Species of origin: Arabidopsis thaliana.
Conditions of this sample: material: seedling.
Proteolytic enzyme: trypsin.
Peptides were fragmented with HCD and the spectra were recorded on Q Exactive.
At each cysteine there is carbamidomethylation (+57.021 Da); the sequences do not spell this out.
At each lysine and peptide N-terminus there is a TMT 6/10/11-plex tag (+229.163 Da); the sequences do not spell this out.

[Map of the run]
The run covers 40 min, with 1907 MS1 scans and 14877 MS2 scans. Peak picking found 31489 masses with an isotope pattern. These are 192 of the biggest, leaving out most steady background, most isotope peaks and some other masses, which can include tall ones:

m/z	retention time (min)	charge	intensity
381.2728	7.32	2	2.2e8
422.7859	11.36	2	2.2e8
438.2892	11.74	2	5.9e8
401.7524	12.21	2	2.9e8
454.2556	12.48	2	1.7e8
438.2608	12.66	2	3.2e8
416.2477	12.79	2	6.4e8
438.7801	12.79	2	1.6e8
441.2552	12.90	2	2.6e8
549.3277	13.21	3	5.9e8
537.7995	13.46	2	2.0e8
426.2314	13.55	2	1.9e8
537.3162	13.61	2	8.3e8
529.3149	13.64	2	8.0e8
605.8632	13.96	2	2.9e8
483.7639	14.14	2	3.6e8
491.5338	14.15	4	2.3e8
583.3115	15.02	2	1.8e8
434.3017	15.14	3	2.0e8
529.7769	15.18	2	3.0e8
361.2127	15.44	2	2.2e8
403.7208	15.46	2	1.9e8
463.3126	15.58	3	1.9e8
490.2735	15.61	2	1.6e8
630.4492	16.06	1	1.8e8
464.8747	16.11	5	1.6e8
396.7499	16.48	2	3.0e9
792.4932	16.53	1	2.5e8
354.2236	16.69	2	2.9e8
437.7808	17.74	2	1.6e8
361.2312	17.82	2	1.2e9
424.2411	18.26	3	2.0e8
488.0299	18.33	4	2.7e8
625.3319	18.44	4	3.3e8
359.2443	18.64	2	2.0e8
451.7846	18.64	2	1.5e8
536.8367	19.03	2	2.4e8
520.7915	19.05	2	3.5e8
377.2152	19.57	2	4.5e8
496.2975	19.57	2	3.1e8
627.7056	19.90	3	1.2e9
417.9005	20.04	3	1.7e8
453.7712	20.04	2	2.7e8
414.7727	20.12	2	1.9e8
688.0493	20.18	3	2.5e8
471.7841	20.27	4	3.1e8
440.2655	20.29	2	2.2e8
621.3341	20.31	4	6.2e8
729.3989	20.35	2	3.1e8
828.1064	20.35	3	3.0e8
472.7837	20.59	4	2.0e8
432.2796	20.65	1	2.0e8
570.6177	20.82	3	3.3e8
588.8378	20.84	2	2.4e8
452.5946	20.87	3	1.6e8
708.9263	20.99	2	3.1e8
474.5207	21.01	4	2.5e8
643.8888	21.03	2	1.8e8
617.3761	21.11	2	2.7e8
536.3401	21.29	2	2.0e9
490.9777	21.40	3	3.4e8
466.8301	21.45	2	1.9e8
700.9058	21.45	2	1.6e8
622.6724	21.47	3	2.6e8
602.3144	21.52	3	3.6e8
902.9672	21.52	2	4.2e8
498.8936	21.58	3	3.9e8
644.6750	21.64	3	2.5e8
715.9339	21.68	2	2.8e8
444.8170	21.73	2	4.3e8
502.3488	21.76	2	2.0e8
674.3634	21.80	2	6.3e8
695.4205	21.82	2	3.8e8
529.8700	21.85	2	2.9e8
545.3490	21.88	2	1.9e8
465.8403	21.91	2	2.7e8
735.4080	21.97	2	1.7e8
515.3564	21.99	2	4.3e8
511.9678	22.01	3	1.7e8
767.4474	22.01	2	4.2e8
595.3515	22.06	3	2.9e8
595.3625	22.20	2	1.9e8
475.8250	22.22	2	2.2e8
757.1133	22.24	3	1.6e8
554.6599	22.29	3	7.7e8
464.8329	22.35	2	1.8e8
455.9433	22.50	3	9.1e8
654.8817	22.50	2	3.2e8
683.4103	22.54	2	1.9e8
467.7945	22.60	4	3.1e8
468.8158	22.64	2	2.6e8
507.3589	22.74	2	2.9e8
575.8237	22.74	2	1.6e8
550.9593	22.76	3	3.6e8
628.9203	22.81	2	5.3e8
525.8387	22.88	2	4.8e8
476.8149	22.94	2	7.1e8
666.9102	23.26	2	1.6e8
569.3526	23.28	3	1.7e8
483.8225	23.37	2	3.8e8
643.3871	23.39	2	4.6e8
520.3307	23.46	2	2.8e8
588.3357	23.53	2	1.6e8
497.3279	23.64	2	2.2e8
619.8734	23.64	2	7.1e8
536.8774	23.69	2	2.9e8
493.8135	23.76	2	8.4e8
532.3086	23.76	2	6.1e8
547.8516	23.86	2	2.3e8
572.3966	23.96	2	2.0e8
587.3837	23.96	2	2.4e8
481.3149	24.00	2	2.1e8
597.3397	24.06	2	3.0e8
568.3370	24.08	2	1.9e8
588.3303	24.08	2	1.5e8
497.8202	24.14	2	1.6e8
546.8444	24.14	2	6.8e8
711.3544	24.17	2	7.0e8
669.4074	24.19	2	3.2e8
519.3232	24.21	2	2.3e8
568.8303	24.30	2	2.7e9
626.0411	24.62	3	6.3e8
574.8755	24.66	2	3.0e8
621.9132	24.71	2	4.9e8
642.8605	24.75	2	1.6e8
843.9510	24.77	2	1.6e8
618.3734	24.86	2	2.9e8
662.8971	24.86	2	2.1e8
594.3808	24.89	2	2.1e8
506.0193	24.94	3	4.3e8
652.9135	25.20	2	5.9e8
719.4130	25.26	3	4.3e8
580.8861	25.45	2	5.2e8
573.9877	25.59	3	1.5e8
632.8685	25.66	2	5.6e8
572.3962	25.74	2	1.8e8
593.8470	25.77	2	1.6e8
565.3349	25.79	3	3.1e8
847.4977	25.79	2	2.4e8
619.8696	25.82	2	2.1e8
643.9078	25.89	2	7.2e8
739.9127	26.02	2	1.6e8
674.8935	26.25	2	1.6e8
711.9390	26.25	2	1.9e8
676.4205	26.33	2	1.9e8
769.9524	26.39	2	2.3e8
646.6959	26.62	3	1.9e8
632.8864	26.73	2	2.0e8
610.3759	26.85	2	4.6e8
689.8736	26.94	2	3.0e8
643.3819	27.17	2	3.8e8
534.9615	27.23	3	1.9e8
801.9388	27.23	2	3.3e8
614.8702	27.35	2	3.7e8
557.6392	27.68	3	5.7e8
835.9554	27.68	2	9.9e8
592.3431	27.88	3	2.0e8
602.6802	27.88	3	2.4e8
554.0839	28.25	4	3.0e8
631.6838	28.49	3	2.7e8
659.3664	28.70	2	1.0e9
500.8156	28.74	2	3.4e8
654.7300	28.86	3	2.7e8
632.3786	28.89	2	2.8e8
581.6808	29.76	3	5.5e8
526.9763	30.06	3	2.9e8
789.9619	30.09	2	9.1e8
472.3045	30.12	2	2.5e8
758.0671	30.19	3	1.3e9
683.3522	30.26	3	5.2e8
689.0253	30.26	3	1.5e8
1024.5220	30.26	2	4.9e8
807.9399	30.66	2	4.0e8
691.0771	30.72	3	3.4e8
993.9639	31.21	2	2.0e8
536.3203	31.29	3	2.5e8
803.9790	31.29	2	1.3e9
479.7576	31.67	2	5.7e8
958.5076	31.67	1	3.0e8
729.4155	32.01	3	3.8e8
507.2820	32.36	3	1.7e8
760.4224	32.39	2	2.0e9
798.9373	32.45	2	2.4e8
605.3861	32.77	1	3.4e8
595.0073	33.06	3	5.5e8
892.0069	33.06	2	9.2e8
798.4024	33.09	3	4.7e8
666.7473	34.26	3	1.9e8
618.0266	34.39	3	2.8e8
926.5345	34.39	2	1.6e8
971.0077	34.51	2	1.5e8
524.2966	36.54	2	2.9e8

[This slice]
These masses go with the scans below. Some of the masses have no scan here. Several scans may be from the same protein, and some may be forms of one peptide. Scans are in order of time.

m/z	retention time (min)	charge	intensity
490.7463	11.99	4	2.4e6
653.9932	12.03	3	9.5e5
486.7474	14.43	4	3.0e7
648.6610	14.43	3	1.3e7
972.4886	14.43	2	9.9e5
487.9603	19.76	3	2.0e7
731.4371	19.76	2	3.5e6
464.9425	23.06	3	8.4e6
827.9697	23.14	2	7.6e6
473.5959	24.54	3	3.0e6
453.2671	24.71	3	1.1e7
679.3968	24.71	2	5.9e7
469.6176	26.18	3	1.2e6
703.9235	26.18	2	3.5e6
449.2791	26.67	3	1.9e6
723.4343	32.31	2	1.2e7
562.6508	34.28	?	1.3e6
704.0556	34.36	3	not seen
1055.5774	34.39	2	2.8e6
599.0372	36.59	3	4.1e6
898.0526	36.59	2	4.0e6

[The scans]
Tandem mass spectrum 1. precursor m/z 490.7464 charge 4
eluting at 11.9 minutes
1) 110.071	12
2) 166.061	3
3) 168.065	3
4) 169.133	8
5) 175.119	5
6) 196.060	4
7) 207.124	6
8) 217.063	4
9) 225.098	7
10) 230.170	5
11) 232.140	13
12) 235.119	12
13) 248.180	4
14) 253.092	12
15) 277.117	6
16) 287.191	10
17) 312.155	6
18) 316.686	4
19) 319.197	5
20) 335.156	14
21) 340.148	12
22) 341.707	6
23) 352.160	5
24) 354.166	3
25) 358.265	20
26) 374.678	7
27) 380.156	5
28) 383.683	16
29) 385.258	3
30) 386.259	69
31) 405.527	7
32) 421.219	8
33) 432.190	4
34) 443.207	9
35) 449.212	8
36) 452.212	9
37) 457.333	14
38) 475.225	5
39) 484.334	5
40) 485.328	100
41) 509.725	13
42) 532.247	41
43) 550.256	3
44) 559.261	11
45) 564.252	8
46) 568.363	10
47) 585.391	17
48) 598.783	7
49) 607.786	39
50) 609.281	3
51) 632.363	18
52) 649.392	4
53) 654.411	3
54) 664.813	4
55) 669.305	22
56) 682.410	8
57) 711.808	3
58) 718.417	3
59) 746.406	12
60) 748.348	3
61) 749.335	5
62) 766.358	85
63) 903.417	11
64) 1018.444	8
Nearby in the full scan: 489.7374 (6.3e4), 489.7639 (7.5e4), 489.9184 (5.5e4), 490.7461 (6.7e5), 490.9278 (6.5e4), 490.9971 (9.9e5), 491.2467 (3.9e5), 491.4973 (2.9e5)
Interpreted peaks: {"175.119": "y1 +R", "232.140": "y2 +G", "475.225": "y5 +GGE", "532.247": "y6 +G", "669.305": "y7 +H", "335.156": "y7²⁺", "766.358": "y8 +P", "383.683": "y8²⁺", "903.417": "y9 +H", "452.212": "y9²⁺", "1018.444": "y10 +D", "509.725": "y10²⁺", "559.261": "y11²⁺ +V", "607.786": "y12²⁺ +P", "405.527": "y12³⁺", "664.813": "y13²⁺ +N", "287.191": "b1 +G", "386.259": "b2 +V", "485.328": "b3 +V", "632.363": "b4 +M(+15.99)", "746.406": "b5 +N", "748.348": "y8-H2O", "749.335": "y8-NH3", "374.678": "y8-H2O²⁺", "443.207": "y9-H2O²⁺", "550.256": "y11-H2O²⁺", "598.783": "y12-H2O²⁺", "568.363": "b4-CH4SO", "682.410": "b5-CH4SO", "358.265": "a2", "457.333": "a3", "207.124": "int. HP-CO", "225.098": "int. DH-CO", "235.119": "int. HP", "253.092": "int. DH", "312.155": "int. PVD", "352.160": "int. VDH", "449.212": "int. PVDH", "110.071": "imm(H)", "230.170": "tag ion"}
ID: GVVM(+15.99)NPVDHPHGGGEGR
Match confidence: confident, 99%
Other candidates: n/a

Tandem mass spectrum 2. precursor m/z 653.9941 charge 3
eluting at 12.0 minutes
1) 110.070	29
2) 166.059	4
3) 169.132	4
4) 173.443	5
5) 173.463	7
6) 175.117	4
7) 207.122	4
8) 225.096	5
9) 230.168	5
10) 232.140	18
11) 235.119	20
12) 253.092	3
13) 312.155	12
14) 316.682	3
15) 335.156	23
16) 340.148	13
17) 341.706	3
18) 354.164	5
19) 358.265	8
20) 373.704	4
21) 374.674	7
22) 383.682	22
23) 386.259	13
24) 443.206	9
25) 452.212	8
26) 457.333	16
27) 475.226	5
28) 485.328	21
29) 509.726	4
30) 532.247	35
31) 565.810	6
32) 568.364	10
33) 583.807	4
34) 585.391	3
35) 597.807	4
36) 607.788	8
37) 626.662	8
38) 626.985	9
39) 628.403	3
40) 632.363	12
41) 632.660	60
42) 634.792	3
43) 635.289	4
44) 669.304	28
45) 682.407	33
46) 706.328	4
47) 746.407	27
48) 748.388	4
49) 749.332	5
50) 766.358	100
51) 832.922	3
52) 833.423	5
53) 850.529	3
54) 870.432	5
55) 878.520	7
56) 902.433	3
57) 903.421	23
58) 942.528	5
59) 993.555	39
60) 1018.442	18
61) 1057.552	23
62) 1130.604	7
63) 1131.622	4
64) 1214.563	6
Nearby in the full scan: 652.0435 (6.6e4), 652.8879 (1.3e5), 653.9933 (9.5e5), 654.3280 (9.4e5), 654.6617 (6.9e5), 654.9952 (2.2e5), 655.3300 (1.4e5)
Same neutral mass as scan 1, in a different charge state and at about the same time. Shared peaks include that scan's y7²⁺, y8, y8²⁺, y9, y9²⁺, y10, y10²⁺ and y12²⁺.
Interpreted peaks: {"175.117": "y1 +R", "232.140": "y2 +G", "475.226": "y5 +GGE", "532.247": "y6 +G", "669.304": "y7 +H", "335.156": "y7²⁺", "766.358": "y8 +P", "383.682": "y8²⁺", "903.421": "y9 +H", "452.212": "y9²⁺", "1018.442": "y10 +D", "509.726": "y10²⁺", "1214.563": "y12 +PV", "607.788": "y12²⁺", "386.259": "b2 +GV", "485.328": "b3 +V", "632.363": "b4 +M(+15.99)", "746.407": "b5 +N", "942.528": "b7 +PV", "1057.552": "b8 +D", "597.807": "b9²⁺ +H", "749.332": "y8-NH3", "374.674": "y8-H2O²⁺", "443.206": "y9-H2O²⁺", "568.364": "b4-CH4SO", "682.407": "b5-CH4SO", "993.555": "b8-CH4SO", "358.265": "a2", "457.333": "a3", "632.660": "precursor-CH4SO³⁺", "207.122": "int. HP-CO", "225.096": "int. DH-CO", "235.119": "int. HP", "253.092": "int. DH", "312.155": "int. PVD", "110.070": "imm(H)", "230.168": "tag ion"}
ID: GVVM(+15.99)NPVDHPHGGGEGR
Match confidence: confident, 99%
Other candidates: n/a

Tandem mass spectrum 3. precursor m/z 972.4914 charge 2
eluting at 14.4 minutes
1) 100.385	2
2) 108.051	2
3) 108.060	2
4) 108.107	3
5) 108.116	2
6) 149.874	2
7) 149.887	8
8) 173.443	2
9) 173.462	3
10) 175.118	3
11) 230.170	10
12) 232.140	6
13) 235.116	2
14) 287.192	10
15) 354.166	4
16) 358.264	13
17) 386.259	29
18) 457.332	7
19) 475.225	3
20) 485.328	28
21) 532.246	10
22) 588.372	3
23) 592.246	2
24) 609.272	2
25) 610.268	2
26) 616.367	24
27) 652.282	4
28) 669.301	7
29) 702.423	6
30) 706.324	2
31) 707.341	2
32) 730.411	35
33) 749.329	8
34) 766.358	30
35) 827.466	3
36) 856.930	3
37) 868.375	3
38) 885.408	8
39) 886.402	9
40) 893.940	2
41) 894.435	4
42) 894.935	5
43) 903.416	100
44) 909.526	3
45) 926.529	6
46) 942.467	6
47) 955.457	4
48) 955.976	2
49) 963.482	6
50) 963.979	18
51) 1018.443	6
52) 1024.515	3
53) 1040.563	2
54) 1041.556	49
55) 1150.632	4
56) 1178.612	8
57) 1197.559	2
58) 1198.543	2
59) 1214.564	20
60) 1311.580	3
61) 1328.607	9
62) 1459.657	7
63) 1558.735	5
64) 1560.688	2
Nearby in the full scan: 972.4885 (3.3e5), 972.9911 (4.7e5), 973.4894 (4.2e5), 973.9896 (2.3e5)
Against scan 1, the neutral mass is about 15.99 Da lighter. The peaks in common include scan 1's y1, y2, y5, y6, y7, y8, y9 and y10. Moved by the same mass: that scan's b4 to 616.367, b5 to 730.411.
Interpreted peaks: {"175.118": "y1 +R", "232.140": "y2 +G", "475.225": "y5 +GGE", "532.246": "y6 +G", "669.301": "y7 +H", "766.358": "y8 +P", "903.416": "y9 +H", "1018.443": "y10 +D", "1214.564": "y12 +PV", "1328.607": "y13 +N", "1459.657": "y14 +M", "287.192": "b1 +G", "386.259": "b2 +V", "485.328": "b3 +V", "616.367": "b4 +M", "730.411": "b5 +N", "827.466": "b6 +P", "926.529": "b7 +V", "1041.556": "b8 +D", "1178.612": "b9 +H", "652.282": "y7-NH3", "749.329": "y8-NH3", "885.408": "y9-H2O", "1311.580": "y13-NH3", "358.264": "a2", "457.332": "a3", "588.372": "a4", "963.482": "precursor-H2O²⁺", "963.979": "precursor-NH3²⁺", "235.116": "int. HP", "230.170": "tag ion"}
ID: GVVMNPVDHPHGGGEGR
Match confidence: confident, 99%
Other candidates: n/a

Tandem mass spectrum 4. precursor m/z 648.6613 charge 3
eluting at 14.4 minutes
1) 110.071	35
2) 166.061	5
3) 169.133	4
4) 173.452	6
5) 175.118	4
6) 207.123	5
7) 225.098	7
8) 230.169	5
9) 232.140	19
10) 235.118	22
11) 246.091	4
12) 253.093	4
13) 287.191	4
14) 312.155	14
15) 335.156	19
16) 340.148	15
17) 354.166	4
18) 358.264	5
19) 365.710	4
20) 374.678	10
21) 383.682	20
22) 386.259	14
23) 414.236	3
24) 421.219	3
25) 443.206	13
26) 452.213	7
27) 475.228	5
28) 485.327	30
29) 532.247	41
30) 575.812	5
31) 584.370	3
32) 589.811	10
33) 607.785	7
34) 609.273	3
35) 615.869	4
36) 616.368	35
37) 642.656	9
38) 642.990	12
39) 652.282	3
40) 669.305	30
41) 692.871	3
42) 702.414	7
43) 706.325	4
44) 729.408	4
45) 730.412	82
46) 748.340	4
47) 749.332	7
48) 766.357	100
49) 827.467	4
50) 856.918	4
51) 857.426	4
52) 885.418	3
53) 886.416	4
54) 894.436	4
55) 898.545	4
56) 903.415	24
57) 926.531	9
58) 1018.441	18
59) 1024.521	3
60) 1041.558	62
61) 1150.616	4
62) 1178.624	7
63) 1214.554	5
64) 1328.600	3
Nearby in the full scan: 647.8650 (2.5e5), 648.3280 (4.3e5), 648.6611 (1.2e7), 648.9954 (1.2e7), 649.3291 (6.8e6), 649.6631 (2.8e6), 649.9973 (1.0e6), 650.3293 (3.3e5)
The same neutral mass as scan 3, at another charge and at about the same time. The peaks in common include scan 3's y5, y6, y7, y8, y9, y10, y12 and y13.
Interpreted peaks: {"175.118": "y1 +R", "232.140": "y2 +G", "475.228": "y5 +GGE", "532.247": "y6 +G", "669.305": "y7 +H", "335.156": "y7²⁺", "766.357": "y8 +P", "383.682": "y8²⁺", "903.415": "y9 +H", "452.213": "y9²⁺", "1018.441": "y10 +D", "1214.554": "y12 +PV", "607.785": "y12²⁺", "1328.600": "y13 +N", "287.191": "b1 +G", "386.259": "b2 +V", "485.327": "b3 +V", "616.368": "b4 +M", "730.412": "b5 +N", "827.467": "b6 +P", "926.531": "b7 +V", "1041.558": "b8 +D", "1178.624": "b9 +H", "589.811": "b9²⁺", "856.918": "b15²⁺", "652.282": "y7-NH3", "748.340": "y8-H2O", "749.332": "y8-NH3", "374.678": "y8-H2O²⁺", "443.206": "y9-H2O²⁺", "1024.521": "b8-NH3", "358.264": "a2", "702.414": "a5", "1150.616": "a9", "642.656": "precursor-H2O³⁺", "642.990": "precursor-NH3³⁺", "207.123": "int. HP-CO", "225.098": "int. DH-CO", "235.118": "int. HP", "246.091": "int. MN", "253.093": "int. DH", "312.155": "int. PVD", "110.071": "imm(H)", "230.169": "tag ion", "857.426": "b15²⁺ M+1"}
ID: GVVMNPVDHPHGGGEGR
Match confidence: confident, 99%
Other candidates: n/a

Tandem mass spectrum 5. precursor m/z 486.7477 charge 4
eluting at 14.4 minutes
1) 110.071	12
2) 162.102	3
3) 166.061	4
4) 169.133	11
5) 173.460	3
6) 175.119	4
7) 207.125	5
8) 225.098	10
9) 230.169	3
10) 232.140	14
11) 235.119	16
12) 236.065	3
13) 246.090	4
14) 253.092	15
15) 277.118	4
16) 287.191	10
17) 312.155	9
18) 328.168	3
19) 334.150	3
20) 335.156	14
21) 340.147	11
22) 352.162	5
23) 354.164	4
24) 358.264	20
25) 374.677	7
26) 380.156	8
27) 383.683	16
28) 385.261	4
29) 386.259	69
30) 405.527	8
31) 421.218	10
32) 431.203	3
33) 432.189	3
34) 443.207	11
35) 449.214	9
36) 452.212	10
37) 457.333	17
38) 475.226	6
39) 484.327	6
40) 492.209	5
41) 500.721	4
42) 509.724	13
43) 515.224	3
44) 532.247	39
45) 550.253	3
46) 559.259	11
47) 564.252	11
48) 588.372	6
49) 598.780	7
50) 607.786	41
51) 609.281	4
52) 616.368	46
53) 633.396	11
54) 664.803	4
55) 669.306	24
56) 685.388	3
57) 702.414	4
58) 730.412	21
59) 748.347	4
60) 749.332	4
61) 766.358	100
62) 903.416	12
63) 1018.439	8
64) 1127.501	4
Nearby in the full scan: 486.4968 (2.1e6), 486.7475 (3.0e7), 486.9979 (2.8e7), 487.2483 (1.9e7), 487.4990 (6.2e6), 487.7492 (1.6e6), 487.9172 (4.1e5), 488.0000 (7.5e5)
The same neutral mass as scan 4, in a different charge state and at about the same time. Shared peaks include that scan's y7, y7²⁺, y8, y8²⁺, y9, y9²⁺, y10 and y12²⁺.
Interpreted peaks: {"175.119": "y1 +R", "232.140": "y2 +G", "475.226": "y5 +GGE", "532.247": "y6 +G", "669.306": "y7 +H", "335.156": "y7²⁺", "766.358": "y8 +P", "383.683": "y8²⁺", "903.416": "y9 +H", "452.212": "y9²⁺", "1018.439": "y10 +D", "509.724": "y10²⁺", "559.259": "y11²⁺ +V", "607.786": "y12²⁺ +P", "405.527": "y12³⁺", "664.803": "y13²⁺ +N", "287.191": "b1 +G", "386.259": "b2 +V", "616.368": "b4 +VM", "730.412": "b5 +N", "515.224": "y6-NH3", "748.347": "y8-H2O", "749.332": "y8-NH3", "374.677": "y8-H2O²⁺", "443.207": "y9-H2O²⁺", "500.721": "y10-H2O²⁺", "550.253": "y11-H2O²⁺", "598.780": "y12-H2O²⁺", "358.264": "a2", "457.333": "a3", "588.372": "a4", "702.414": "a5", "207.125": "int. HP-CO", "225.098": "int. DH-CO", "235.119": "int. HP", "246.090": "int. MN", "253.092": "int. DH", "312.155": "int. PVD", "352.162": "int. VDH", "449.214": "int. PVDH", "110.071": "imm(H)", "230.169": "tag ion"}
ID: GVVMNPVDHPHGGGEGR
Match confidence: confident, 99%
Other candidates: n/a

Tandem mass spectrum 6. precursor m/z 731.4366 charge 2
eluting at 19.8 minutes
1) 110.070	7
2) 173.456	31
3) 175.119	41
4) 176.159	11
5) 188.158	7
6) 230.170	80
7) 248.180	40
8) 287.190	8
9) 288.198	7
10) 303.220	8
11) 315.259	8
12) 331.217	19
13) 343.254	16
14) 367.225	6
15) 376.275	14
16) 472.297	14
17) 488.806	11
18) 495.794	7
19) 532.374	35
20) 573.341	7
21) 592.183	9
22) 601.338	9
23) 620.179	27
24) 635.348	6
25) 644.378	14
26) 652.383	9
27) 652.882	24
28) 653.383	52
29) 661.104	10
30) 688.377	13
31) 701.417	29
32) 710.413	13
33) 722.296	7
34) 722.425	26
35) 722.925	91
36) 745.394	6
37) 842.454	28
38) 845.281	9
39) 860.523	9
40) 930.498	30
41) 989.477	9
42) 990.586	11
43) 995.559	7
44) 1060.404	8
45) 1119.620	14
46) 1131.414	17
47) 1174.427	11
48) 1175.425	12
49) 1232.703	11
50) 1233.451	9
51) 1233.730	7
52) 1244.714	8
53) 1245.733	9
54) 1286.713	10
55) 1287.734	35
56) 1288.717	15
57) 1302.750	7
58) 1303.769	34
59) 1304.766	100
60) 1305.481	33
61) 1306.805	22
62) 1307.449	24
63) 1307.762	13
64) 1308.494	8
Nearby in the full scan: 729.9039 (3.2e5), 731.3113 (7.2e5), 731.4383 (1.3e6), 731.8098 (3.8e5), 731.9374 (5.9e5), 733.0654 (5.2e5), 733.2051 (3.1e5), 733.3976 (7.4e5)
Interpreted peaks: {"175.119": "y1 +R", "532.374": "y2 +K", "990.586": "y6", "495.794": "y6²⁺", "1119.620": "y7 +E", "343.254": "b1 +L", "472.297": "b2 +E", "601.338": "b3 +E", "688.377": "b4 +S", "930.498": "b6 +LE", "1287.734": "b7 +K", "644.378": "b7²⁺", "315.259": "a1", "573.341": "a3", "722.425": "precursor-H2O²⁺", "722.925": "precursor-NH3²⁺", "230.170": "tag ion"}
ID: LEESLEKR
Match confidence: probable, 95%
Other candidates: n/a

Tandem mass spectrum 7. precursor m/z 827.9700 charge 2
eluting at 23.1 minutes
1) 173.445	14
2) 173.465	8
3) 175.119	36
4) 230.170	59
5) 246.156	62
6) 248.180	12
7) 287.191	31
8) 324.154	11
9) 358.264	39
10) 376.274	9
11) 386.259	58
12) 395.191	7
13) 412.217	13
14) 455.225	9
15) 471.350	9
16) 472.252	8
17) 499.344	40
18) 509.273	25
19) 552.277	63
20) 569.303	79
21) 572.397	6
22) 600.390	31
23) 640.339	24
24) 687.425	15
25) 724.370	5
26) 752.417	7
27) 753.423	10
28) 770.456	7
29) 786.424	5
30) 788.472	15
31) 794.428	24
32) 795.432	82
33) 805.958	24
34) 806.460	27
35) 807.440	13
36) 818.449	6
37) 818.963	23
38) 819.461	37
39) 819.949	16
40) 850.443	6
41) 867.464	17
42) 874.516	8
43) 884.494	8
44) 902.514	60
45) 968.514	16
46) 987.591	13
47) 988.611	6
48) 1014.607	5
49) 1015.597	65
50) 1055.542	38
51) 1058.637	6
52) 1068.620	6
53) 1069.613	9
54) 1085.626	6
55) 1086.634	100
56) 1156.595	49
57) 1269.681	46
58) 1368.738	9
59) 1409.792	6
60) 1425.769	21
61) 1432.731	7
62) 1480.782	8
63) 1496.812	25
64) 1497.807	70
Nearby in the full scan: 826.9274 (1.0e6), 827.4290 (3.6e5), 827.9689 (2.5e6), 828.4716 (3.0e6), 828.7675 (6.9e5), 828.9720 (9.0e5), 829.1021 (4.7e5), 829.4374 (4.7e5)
Interpreted peaks: {"175.119": "y1 +R", "246.156": "y2 +A", "472.252": "y4 +PE", "569.303": "y5 +P", "640.339": "y6 +A", "753.423": "y7 +L", "867.464": "y8 +N", "968.514": "y9 +T", "1055.542": "y10 +S", "1156.595": "y11 +T", "1269.681": "y12 +L", "1368.738": "y13 +V", "287.191": "b1 +G", "386.259": "b2 +V", "499.344": "b3 +L", "600.390": "b4 +T", "687.425": "b5 +S", "788.472": "b6 +T", "902.514": "b7 +N", "1015.597": "b8 +L", "1086.634": "b9 +A", "1409.792": "b12 +PPE", "455.225": "y4-NH3", "552.277": "y5-NH3", "850.443": "y8-NH3", "770.456": "b6-H2O", "884.494": "b7-H2O", "1068.620": "b9-H2O", "1069.613": "b9-NH3", "358.264": "a2", "471.350": "a3", "572.397": "a4", "874.516": "a7", "1058.637": "a9", "818.963": "precursor-H2O²⁺", "819.461": "precursor-NH3²⁺", "324.154": "int. PPE", "395.191": "int. APPE", "230.170": "tag ion"}
ID: GVLTSTNLAPPEAR
Match confidence: confident, 99%
Other candidates: n/a

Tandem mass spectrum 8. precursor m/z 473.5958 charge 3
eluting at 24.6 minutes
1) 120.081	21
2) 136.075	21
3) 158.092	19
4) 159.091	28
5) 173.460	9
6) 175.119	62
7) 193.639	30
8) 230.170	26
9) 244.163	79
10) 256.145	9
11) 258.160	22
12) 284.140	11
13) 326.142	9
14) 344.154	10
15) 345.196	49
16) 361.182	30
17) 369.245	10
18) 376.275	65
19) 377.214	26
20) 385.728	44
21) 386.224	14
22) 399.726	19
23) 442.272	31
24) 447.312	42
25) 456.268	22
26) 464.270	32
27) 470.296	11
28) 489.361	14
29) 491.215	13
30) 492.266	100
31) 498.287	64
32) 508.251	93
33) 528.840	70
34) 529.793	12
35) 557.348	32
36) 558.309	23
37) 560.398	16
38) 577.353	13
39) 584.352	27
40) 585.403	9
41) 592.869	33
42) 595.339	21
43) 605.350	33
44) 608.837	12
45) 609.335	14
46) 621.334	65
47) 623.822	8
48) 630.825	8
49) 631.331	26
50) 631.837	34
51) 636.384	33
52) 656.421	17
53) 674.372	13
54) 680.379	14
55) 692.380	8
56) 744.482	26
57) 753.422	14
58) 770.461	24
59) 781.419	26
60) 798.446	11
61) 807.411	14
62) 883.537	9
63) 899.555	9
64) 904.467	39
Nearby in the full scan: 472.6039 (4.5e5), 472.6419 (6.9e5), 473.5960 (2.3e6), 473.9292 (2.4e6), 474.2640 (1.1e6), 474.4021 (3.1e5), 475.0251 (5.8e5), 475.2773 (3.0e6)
Interpreted peaks: {"175.119": "y1 +R", "361.182": "y3 +GE", "508.251": "y4 +F", "621.334": "y5 +L", "807.411": "y6 +W", "904.467": "y7 +P", "193.639": "b1²⁺ +R", "258.160": "b2²⁺ +E", "798.446": "b4 +PW", "399.726": "b4²⁺", "456.268": "b5²⁺ +L", "558.309": "b7²⁺ +FG", "158.092": "y1-NH3", "344.154": "y3-NH3", "498.287": "b2-NH3", "595.339": "b3-NH3", "781.419": "b4-NH3", "120.081": "imm(F)", "159.091": "imm(W)", "230.170": "tag ion"}
ID: REPWLFGER
Match confidence: confident, 99%
Other candidates: n/a

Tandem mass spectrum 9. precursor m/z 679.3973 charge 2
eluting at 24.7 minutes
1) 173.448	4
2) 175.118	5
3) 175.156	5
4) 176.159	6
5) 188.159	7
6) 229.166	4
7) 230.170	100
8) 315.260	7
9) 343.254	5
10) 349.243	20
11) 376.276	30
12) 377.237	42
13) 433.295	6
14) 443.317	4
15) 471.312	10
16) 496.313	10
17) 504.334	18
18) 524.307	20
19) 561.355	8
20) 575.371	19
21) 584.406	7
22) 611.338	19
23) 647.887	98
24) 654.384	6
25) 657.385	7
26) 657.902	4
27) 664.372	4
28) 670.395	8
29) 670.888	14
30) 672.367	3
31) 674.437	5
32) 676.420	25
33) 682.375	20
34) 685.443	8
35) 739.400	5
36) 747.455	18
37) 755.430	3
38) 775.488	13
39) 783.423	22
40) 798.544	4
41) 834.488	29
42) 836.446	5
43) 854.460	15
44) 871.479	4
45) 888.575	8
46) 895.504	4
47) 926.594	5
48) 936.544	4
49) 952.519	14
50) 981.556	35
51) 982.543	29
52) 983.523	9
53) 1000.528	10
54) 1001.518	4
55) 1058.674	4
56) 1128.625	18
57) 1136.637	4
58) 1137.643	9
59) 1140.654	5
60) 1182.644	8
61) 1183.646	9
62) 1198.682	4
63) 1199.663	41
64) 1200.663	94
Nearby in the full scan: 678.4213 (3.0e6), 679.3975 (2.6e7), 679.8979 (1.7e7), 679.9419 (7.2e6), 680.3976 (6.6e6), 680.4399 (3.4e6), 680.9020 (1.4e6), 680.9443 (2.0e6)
Interpreted peaks: {"376.276": "y1 +K", "504.334": "y2 +Q", "575.371": "y3 +A", "676.420": "y4 +T", "747.455": "y5 +A", "834.488": "y6 +S", "981.556": "y7 +F", "377.237": "b1 +F", "524.307": "b2 +F", "611.338": "b3 +S", "682.375": "b4 +A", "783.423": "b5 +T", "854.460": "b6 +A", "664.372": "b4-H2O", "836.446": "b6-H2O", "349.243": "a1", "496.313": "a2", "654.384": "a4", "755.430": "a5", "670.395": "precursor-H2O²⁺", "670.888": "precursor-NH3²⁺", "230.170": "tag ion"}
ID: FFSATAQK
Match confidence: confident, 99%
Other candidates: n/a
Likely also present: AGLITIQGK [z=2] - y2 433.295, b3 471.312, y3 561.355, y4 674.437, b5 685.443, y5 775.488, y6 888.575, y8 1058.674

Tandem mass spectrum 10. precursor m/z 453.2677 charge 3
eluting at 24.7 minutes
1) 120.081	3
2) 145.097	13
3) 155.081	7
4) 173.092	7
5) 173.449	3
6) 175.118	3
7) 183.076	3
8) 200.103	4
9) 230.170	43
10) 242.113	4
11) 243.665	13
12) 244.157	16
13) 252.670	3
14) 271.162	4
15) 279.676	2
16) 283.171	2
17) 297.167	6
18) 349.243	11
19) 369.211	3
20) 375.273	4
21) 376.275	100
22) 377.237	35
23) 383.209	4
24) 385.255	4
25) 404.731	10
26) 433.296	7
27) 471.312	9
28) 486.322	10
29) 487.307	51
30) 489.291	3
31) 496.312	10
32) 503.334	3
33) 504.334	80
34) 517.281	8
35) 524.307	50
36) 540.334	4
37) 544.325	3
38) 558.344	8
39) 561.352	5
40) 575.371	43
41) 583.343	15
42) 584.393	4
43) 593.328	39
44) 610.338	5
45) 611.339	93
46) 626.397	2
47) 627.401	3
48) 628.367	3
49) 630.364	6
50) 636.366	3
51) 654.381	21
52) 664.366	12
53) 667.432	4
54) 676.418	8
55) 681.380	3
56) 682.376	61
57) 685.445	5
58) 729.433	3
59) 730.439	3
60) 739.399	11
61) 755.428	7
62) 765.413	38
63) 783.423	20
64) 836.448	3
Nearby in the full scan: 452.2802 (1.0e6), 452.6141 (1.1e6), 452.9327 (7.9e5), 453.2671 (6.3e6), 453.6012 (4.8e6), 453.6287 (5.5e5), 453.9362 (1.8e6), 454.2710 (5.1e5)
Same neutral mass as scan 9, in a different charge state and at about the same time. Shared peaks include scan 9's b2, b3, b4, b5, y1, y2, y3 and y4.
Interpreted peaks: {"376.275": "y1 +K", "504.334": "y2 +Q", "252.670": "y2²⁺", "575.371": "y3 +A", "676.418": "y4 +T", "377.237": "b1 +F", "524.307": "b2 +F", "611.339": "b3 +S", "682.376": "b4 +A", "783.423": "b5 +T", "486.322": "y2-H2O", "487.307": "y2-NH3", "244.157": "y2-NH3²⁺", "558.344": "y3-NH3", "279.676": "y3-NH3²⁺", "593.328": "b3-H2O", "664.366": "b4-H2O", "765.413": "b5-H2O", "836.448": "b6-H2O", "349.243": "a1", "496.312": "a2", "583.343": "a3", "654.381": "a4", "755.428": "a5", "145.097": "int. AT-CO", "155.081": "int. AT-H2O", "173.092": "int. AT", "200.103": "int. AQ", "120.081": "imm(F)", "230.170": "tag ion"}
ID: FFSATAQK
Match confidence: confident, 99%
Other candidates: n/a
Likely also present: AGLITIQGK [z=3] - y2 433.296, b3 471.312, y3 561.352, b4 584.393, b5 685.445

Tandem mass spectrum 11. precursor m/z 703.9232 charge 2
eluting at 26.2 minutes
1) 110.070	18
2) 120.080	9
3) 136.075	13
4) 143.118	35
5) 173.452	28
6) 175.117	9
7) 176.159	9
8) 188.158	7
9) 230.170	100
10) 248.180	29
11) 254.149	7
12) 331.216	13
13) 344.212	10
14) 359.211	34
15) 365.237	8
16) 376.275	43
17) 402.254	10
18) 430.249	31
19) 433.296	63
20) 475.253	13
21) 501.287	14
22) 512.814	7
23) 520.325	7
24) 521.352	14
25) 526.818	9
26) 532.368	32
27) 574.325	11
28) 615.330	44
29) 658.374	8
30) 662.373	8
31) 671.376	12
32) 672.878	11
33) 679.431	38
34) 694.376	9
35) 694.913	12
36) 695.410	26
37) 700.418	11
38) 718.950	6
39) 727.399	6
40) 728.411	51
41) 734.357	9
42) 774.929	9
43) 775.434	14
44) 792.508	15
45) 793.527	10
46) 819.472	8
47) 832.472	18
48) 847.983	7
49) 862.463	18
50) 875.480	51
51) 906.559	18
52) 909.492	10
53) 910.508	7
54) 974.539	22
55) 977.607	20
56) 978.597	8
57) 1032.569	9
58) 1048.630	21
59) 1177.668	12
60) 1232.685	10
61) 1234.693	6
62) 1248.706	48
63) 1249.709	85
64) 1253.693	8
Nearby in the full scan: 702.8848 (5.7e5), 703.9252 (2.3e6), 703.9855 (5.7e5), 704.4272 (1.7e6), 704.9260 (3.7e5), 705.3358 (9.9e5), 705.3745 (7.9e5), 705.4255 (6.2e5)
Interpreted peaks: {"376.275": "y1 +K", "433.296": "y2 +G", "532.368": "y3 +V", "679.431": "y4 +F", "792.508": "y5 +L", "906.559": "y6 +N", "1048.630": "y8 +AA", "359.211": "b1 +E", "430.249": "b2 +A", "501.287": "b3 +A", "615.330": "b4 +N", "728.411": "b5 +L", "875.480": "b6 +F", "974.539": "b7 +V", "331.216": "a1", "402.254": "a2", "700.418": "a5", "694.913": "precursor-H2O²⁺", "695.410": "precursor-NH3²⁺", "120.080": "imm(F)", "230.170": "tag ion"}
ID: EAANLFVGK
Match confidence: confident, 99%
Other candidates: n/a

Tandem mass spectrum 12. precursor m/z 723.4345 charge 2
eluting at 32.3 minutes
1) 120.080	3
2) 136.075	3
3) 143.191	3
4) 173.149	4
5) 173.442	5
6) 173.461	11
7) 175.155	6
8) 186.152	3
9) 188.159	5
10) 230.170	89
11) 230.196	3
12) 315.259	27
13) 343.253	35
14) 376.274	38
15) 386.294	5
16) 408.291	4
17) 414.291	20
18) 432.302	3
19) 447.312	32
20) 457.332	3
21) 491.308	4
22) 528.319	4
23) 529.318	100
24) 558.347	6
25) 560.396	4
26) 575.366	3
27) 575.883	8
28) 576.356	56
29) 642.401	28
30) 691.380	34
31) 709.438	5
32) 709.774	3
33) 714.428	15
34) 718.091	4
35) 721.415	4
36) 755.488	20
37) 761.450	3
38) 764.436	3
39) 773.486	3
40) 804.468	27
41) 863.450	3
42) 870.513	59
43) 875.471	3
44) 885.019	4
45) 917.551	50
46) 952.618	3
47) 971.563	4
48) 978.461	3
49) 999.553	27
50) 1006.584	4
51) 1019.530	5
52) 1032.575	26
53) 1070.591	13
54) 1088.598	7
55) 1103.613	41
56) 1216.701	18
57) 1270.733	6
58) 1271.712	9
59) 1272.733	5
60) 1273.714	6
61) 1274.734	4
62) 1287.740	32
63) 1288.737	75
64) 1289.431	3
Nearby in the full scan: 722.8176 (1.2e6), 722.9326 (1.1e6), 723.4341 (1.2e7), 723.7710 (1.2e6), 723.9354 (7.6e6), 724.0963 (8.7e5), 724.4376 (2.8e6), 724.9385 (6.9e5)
Interpreted peaks: {"376.274": "y1 +K", "447.312": "y2 +A", "576.356": "y3 +E", "691.380": "y4 +D", "804.468": "y5 +L", "917.551": "y6 +L", "1032.575": "y7 +D", "1103.613": "y8 +A", "343.253": "b1 +L", "414.291": "b2 +A", "529.318": "b3 +D", "642.401": "b4 +L", "755.488": "b5 +L", "870.513": "b6 +D", "999.553": "b7 +E", "1070.591": "b8 +A", "558.347": "y3-H2O", "315.259": "a1", "386.294": "a2", "971.563": "a7", "714.428": "precursor-H2O²⁺", "230.170": "tag ion"}
ID: LADLLDEAK
Match confidence: confident, 99%
Other candidates: n/a

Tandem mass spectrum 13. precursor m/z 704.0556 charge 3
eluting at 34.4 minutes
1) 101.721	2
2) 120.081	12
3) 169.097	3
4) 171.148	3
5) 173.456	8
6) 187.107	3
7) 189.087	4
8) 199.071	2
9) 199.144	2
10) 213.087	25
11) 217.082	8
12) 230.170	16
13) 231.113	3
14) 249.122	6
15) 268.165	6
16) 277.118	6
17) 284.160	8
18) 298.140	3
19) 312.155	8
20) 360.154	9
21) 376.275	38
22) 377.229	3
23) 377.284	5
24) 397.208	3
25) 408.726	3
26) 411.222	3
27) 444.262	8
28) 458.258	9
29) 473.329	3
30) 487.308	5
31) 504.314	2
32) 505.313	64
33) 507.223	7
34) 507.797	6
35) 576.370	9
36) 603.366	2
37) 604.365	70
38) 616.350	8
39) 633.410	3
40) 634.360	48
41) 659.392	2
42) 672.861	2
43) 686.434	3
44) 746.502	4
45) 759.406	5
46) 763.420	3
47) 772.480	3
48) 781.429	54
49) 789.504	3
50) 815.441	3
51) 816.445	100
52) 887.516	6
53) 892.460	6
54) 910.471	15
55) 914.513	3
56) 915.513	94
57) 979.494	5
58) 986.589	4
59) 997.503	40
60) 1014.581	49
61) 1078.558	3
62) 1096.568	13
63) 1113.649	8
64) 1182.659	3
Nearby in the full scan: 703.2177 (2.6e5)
Interpreted peaks: {"376.275": "y1 +K", "505.313": "y2 +E", "634.360": "y3 +E", "781.429": "y4 +F", "910.471": "y5 +E", "997.503": "y6 +S", "1096.568": "y7 +V", "604.365": "b3 +FQV", "816.445": "b5 +PD", "915.513": "b6 +V", "1014.581": "b7 +V", "1113.649": "b8 +V", "487.308": "y2-H2O", "616.350": "y3-H2O", "763.420": "y4-H2O", "892.460": "y5-H2O", "979.494": "y6-H2O", "1078.558": "y7-H2O", "576.370": "a3", "887.516": "a6", "986.589": "a7", "169.097": "int. VS-H2O", "171.148": "int. VV-CO", "187.107": "int. VS", "189.087": "int. SE-CO", "199.071": "int. SE-H2O", "199.144": "int. VV", "213.087": "int. PD", "217.082": "int. SE", "249.122": "int. EF-CO", "277.118": "int. EF", "312.155": "int. VPD", "411.222": "int. VPDV", "120.081": "imm(F)", "230.170": "tag ion"}
ID: FQVPDVVVSEFEEK
Match confidence: confident, 99%
Other candidates: n/a

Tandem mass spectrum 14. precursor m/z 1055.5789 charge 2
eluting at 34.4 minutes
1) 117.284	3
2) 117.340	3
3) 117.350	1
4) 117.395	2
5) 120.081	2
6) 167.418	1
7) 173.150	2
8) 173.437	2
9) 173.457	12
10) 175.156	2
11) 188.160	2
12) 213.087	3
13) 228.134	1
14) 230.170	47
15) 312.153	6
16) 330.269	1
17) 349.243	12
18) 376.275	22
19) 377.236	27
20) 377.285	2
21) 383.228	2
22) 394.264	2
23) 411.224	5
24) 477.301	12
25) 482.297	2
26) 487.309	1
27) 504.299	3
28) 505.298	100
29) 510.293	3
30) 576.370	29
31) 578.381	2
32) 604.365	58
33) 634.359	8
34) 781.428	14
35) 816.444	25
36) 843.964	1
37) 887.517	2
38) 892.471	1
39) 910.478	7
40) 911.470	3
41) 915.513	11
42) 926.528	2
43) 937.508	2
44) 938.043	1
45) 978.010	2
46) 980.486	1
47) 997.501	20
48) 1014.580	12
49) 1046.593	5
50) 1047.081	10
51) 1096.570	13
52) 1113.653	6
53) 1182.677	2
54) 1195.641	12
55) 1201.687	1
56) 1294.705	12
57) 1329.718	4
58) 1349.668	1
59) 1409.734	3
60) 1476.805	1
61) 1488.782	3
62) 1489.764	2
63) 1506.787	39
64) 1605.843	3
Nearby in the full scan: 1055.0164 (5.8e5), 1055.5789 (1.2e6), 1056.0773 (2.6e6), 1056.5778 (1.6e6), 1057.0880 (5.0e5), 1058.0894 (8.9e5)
The same neutral mass as scan 13, in a different charge state and at about the same time. Recurring here: scan 13's b7, b8, y1, y3, y4, y5, y6 and y7.
Interpreted peaks: {"376.275": "y1 +K", "634.359": "y3 +EE", "781.428": "y4 +F", "910.478": "y5 +E", "997.501": "y6 +S", "1096.570": "y7 +V", "1195.641": "y8 +V", "1294.705": "y9 +V", "1409.734": "y10 +D", "1506.787": "y11 +P", "377.236": "b1 +F", "505.298": "b2 +Q", "604.365": "b3 +V", "816.444": "b5 +PD", "915.513": "b6 +V", "1014.580": "b7 +V", "1113.653": "b8 +V", "1329.718": "b10 +SE", "1605.843": "b12 +FE", "487.309": "y2-H2O", "1488.782": "y11-H2O", "1489.764": "y11-NH3", "1182.677": "b9-H2O", "349.243": "a1", "477.301": "a2", "576.370": "a3", "887.517": "a6", "213.087": "int. PD", "228.134": "int. QV", "312.153": "int. VPD", "411.224": "int. VPDV", "510.293": "int. PDVVV", "120.081": "imm(F)", "230.170": "tag ion"}
ID: FQVPDVVVSEFEEK
Match confidence: confident, 99%
Other candidates: n/a

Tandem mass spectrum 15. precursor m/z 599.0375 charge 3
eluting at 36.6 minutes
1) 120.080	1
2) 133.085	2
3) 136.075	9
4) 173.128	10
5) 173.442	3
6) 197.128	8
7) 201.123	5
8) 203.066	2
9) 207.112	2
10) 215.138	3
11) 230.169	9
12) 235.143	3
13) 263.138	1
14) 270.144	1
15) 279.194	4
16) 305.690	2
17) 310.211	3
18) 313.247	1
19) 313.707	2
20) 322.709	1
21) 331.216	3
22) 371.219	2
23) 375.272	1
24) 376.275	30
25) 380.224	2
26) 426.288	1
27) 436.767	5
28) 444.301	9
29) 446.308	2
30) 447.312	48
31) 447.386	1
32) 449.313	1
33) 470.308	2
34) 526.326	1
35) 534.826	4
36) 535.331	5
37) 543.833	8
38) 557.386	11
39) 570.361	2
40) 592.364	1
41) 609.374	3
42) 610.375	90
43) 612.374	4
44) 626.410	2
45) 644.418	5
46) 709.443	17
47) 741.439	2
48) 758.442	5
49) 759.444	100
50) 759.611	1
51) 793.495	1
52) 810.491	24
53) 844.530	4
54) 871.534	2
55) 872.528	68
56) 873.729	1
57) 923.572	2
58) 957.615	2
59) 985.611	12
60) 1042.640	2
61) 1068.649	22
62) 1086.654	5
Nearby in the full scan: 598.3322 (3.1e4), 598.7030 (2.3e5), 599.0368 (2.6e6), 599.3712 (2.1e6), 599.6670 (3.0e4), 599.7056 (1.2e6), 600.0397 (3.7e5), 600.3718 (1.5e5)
Interpreted peaks: {"376.275": "y1 +K", "447.312": "y2 +A", "610.375": "y3 +Y", "305.690": "y3²⁺", "709.443": "y4 +V", "810.491": "y5 +T", "923.572": "y6 +I", "331.216": "b1 +T", "444.301": "b2 +I", "557.386": "b3 +L", "644.418": "b4 +S", "759.444": "b5 +D", "872.528": "b6 +L", "985.611": "b7 +I", "1086.654": "b8 +T", "592.364": "y3-H2O", "426.288": "b2-H2O", "626.410": "b4-H2O", "741.439": "b5-H2O", "1068.649": "b8-H2O", "844.530": "a6", "957.615": "a7", "173.128": "int. LS-CO", "197.128": "int. IT-H2O", "201.123": "int. LS", "203.066": "int. SD", "215.138": "int. IT", "235.143": "int. VY-CO", "263.138": "int. VY", "136.075": "imm(Y)", "230.169": "tag ion"}
ID: TILSDLITVYAK
Match confidence: confident, 99%
Other candidates: n/a

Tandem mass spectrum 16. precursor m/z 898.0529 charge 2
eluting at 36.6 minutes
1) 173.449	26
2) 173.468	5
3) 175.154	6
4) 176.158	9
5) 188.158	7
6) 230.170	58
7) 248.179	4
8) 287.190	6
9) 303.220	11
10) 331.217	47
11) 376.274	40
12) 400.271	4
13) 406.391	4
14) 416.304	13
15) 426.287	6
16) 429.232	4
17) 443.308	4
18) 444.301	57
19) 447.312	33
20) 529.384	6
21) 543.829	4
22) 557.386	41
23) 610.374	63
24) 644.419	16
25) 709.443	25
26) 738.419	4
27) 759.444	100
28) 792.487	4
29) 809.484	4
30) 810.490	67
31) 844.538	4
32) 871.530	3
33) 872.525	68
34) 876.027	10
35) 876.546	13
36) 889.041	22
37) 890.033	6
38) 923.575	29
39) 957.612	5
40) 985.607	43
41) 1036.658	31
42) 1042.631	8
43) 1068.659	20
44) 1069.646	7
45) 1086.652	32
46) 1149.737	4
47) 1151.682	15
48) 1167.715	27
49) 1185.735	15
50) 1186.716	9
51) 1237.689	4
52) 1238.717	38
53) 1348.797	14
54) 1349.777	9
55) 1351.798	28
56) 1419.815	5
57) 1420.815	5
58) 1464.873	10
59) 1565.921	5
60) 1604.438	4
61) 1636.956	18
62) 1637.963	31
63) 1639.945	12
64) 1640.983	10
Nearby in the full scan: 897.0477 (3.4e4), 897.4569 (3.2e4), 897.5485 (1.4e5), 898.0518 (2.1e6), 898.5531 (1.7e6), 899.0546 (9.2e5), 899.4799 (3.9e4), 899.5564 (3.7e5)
Same neutral mass as scan 15, in a different charge state and at about the same time. The peaks in common include that scan's b7, b8, y1, y2, y3, y4, y5 and y6.
Interpreted peaks: {"376.274": "y1 +K", "447.312": "y2 +A", "610.374": "y3 +Y", "709.443": "y4 +V", "810.490": "y5 +T", "923.575": "y6 +I", "1036.658": "y7 +L", "1151.682": "y8 +D", "1238.717": "y9 +S", "1351.798": "y10 +L", "1464.873": "y11 +I", "331.217": "b1 +T", "444.301": "b2 +I", "557.386": "b3 +L", "644.419": "b4 +S", "759.444": "b5 +D", "872.525": "b6 +L", "985.607": "b7 +I", "1086.652": "b8 +T", "1185.735": "b9 +V", "1348.797": "b10 +Y", "1419.815": "b11 +A", "792.487": "y5-H2O", "426.287": "b2-H2O", "1068.659": "b8-H2O", "1167.715": "b9-H2O", "303.220": "a1", "416.304": "a2", "529.384": "a3", "957.612": "a7", "889.041": "precursor-H2O²⁺", "429.232": "int. ILSD", "230.170": "tag ion", "1420.815": "b11 M+1"}
ID: TILSDLITVYAK
Match confidence: confident, 99%
Other candidates: n/a

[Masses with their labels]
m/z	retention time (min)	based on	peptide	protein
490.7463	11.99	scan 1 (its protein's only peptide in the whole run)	GVVM(+15.99)NPVDHPHGGGEGR	rpl2-A (rests on one peptide)
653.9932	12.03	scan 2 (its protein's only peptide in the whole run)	GVVM(+15.99)NPVDHPHGGGEGR	rpl2-A (rests on one peptide)
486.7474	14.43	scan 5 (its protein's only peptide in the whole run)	GVVMNPVDHPHGGGEGR	rpl2-A (rests on one peptide)
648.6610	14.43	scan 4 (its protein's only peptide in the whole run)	GVVMNPVDHPHGGGEGR	rpl2-A (rests on one peptide)
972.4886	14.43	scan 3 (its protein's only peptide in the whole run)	GVVMNPVDHPHGGGEGR	rpl2-A (rests on one peptide)
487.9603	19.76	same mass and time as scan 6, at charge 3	LEESLEKR	RH3
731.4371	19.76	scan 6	LEESLEKR	RH3
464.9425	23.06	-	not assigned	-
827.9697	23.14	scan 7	GVLTSTNLAPPEAR	PSL5
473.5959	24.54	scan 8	REPWLFGER	PSL5
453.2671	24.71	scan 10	FFSATAQK	RH3
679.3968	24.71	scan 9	FFSATAQK	RH3
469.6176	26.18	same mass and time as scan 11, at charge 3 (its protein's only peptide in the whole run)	EAANLFVGK	tRNA pseudouridine synthase (A0A178VBU5) (rests on one peptide)
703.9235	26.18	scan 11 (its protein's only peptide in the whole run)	EAANLFVGK	tRNA pseudouridine synthase (A0A178VBU5) (rests on one peptide)
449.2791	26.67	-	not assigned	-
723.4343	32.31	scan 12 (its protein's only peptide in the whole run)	LADLLDEAK	Methionyl-tRNA formyltransferase, mitochondrial (A0A7G2E588) (rests on one peptide)
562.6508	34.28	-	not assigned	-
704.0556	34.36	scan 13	FQVPDVVVSEFEEK	PSL5
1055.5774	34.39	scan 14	FQVPDVVVSEFEEK	PSL5
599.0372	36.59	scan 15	TILSDLITVYAK	RH3
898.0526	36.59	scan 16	TILSDLITVYAK	RH3

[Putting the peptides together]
- Scans 6, 9, 10, 15 and 16: 3 peptides of DEAD-box ATP-dependent RNA helicase 3, chloroplastic (RH3, Q8L7S8). These scans cover residues 113-120, 339-350 and 506-513 of its 748 residues.
- Scans 7, 8, 13 and 14: 3 peptides of Probable glucan 1,3-alpha-glucosidase (PSL5, Q9FN05). These scans cover residues 109-122, 654-662 and 838-851 of its 921 residues.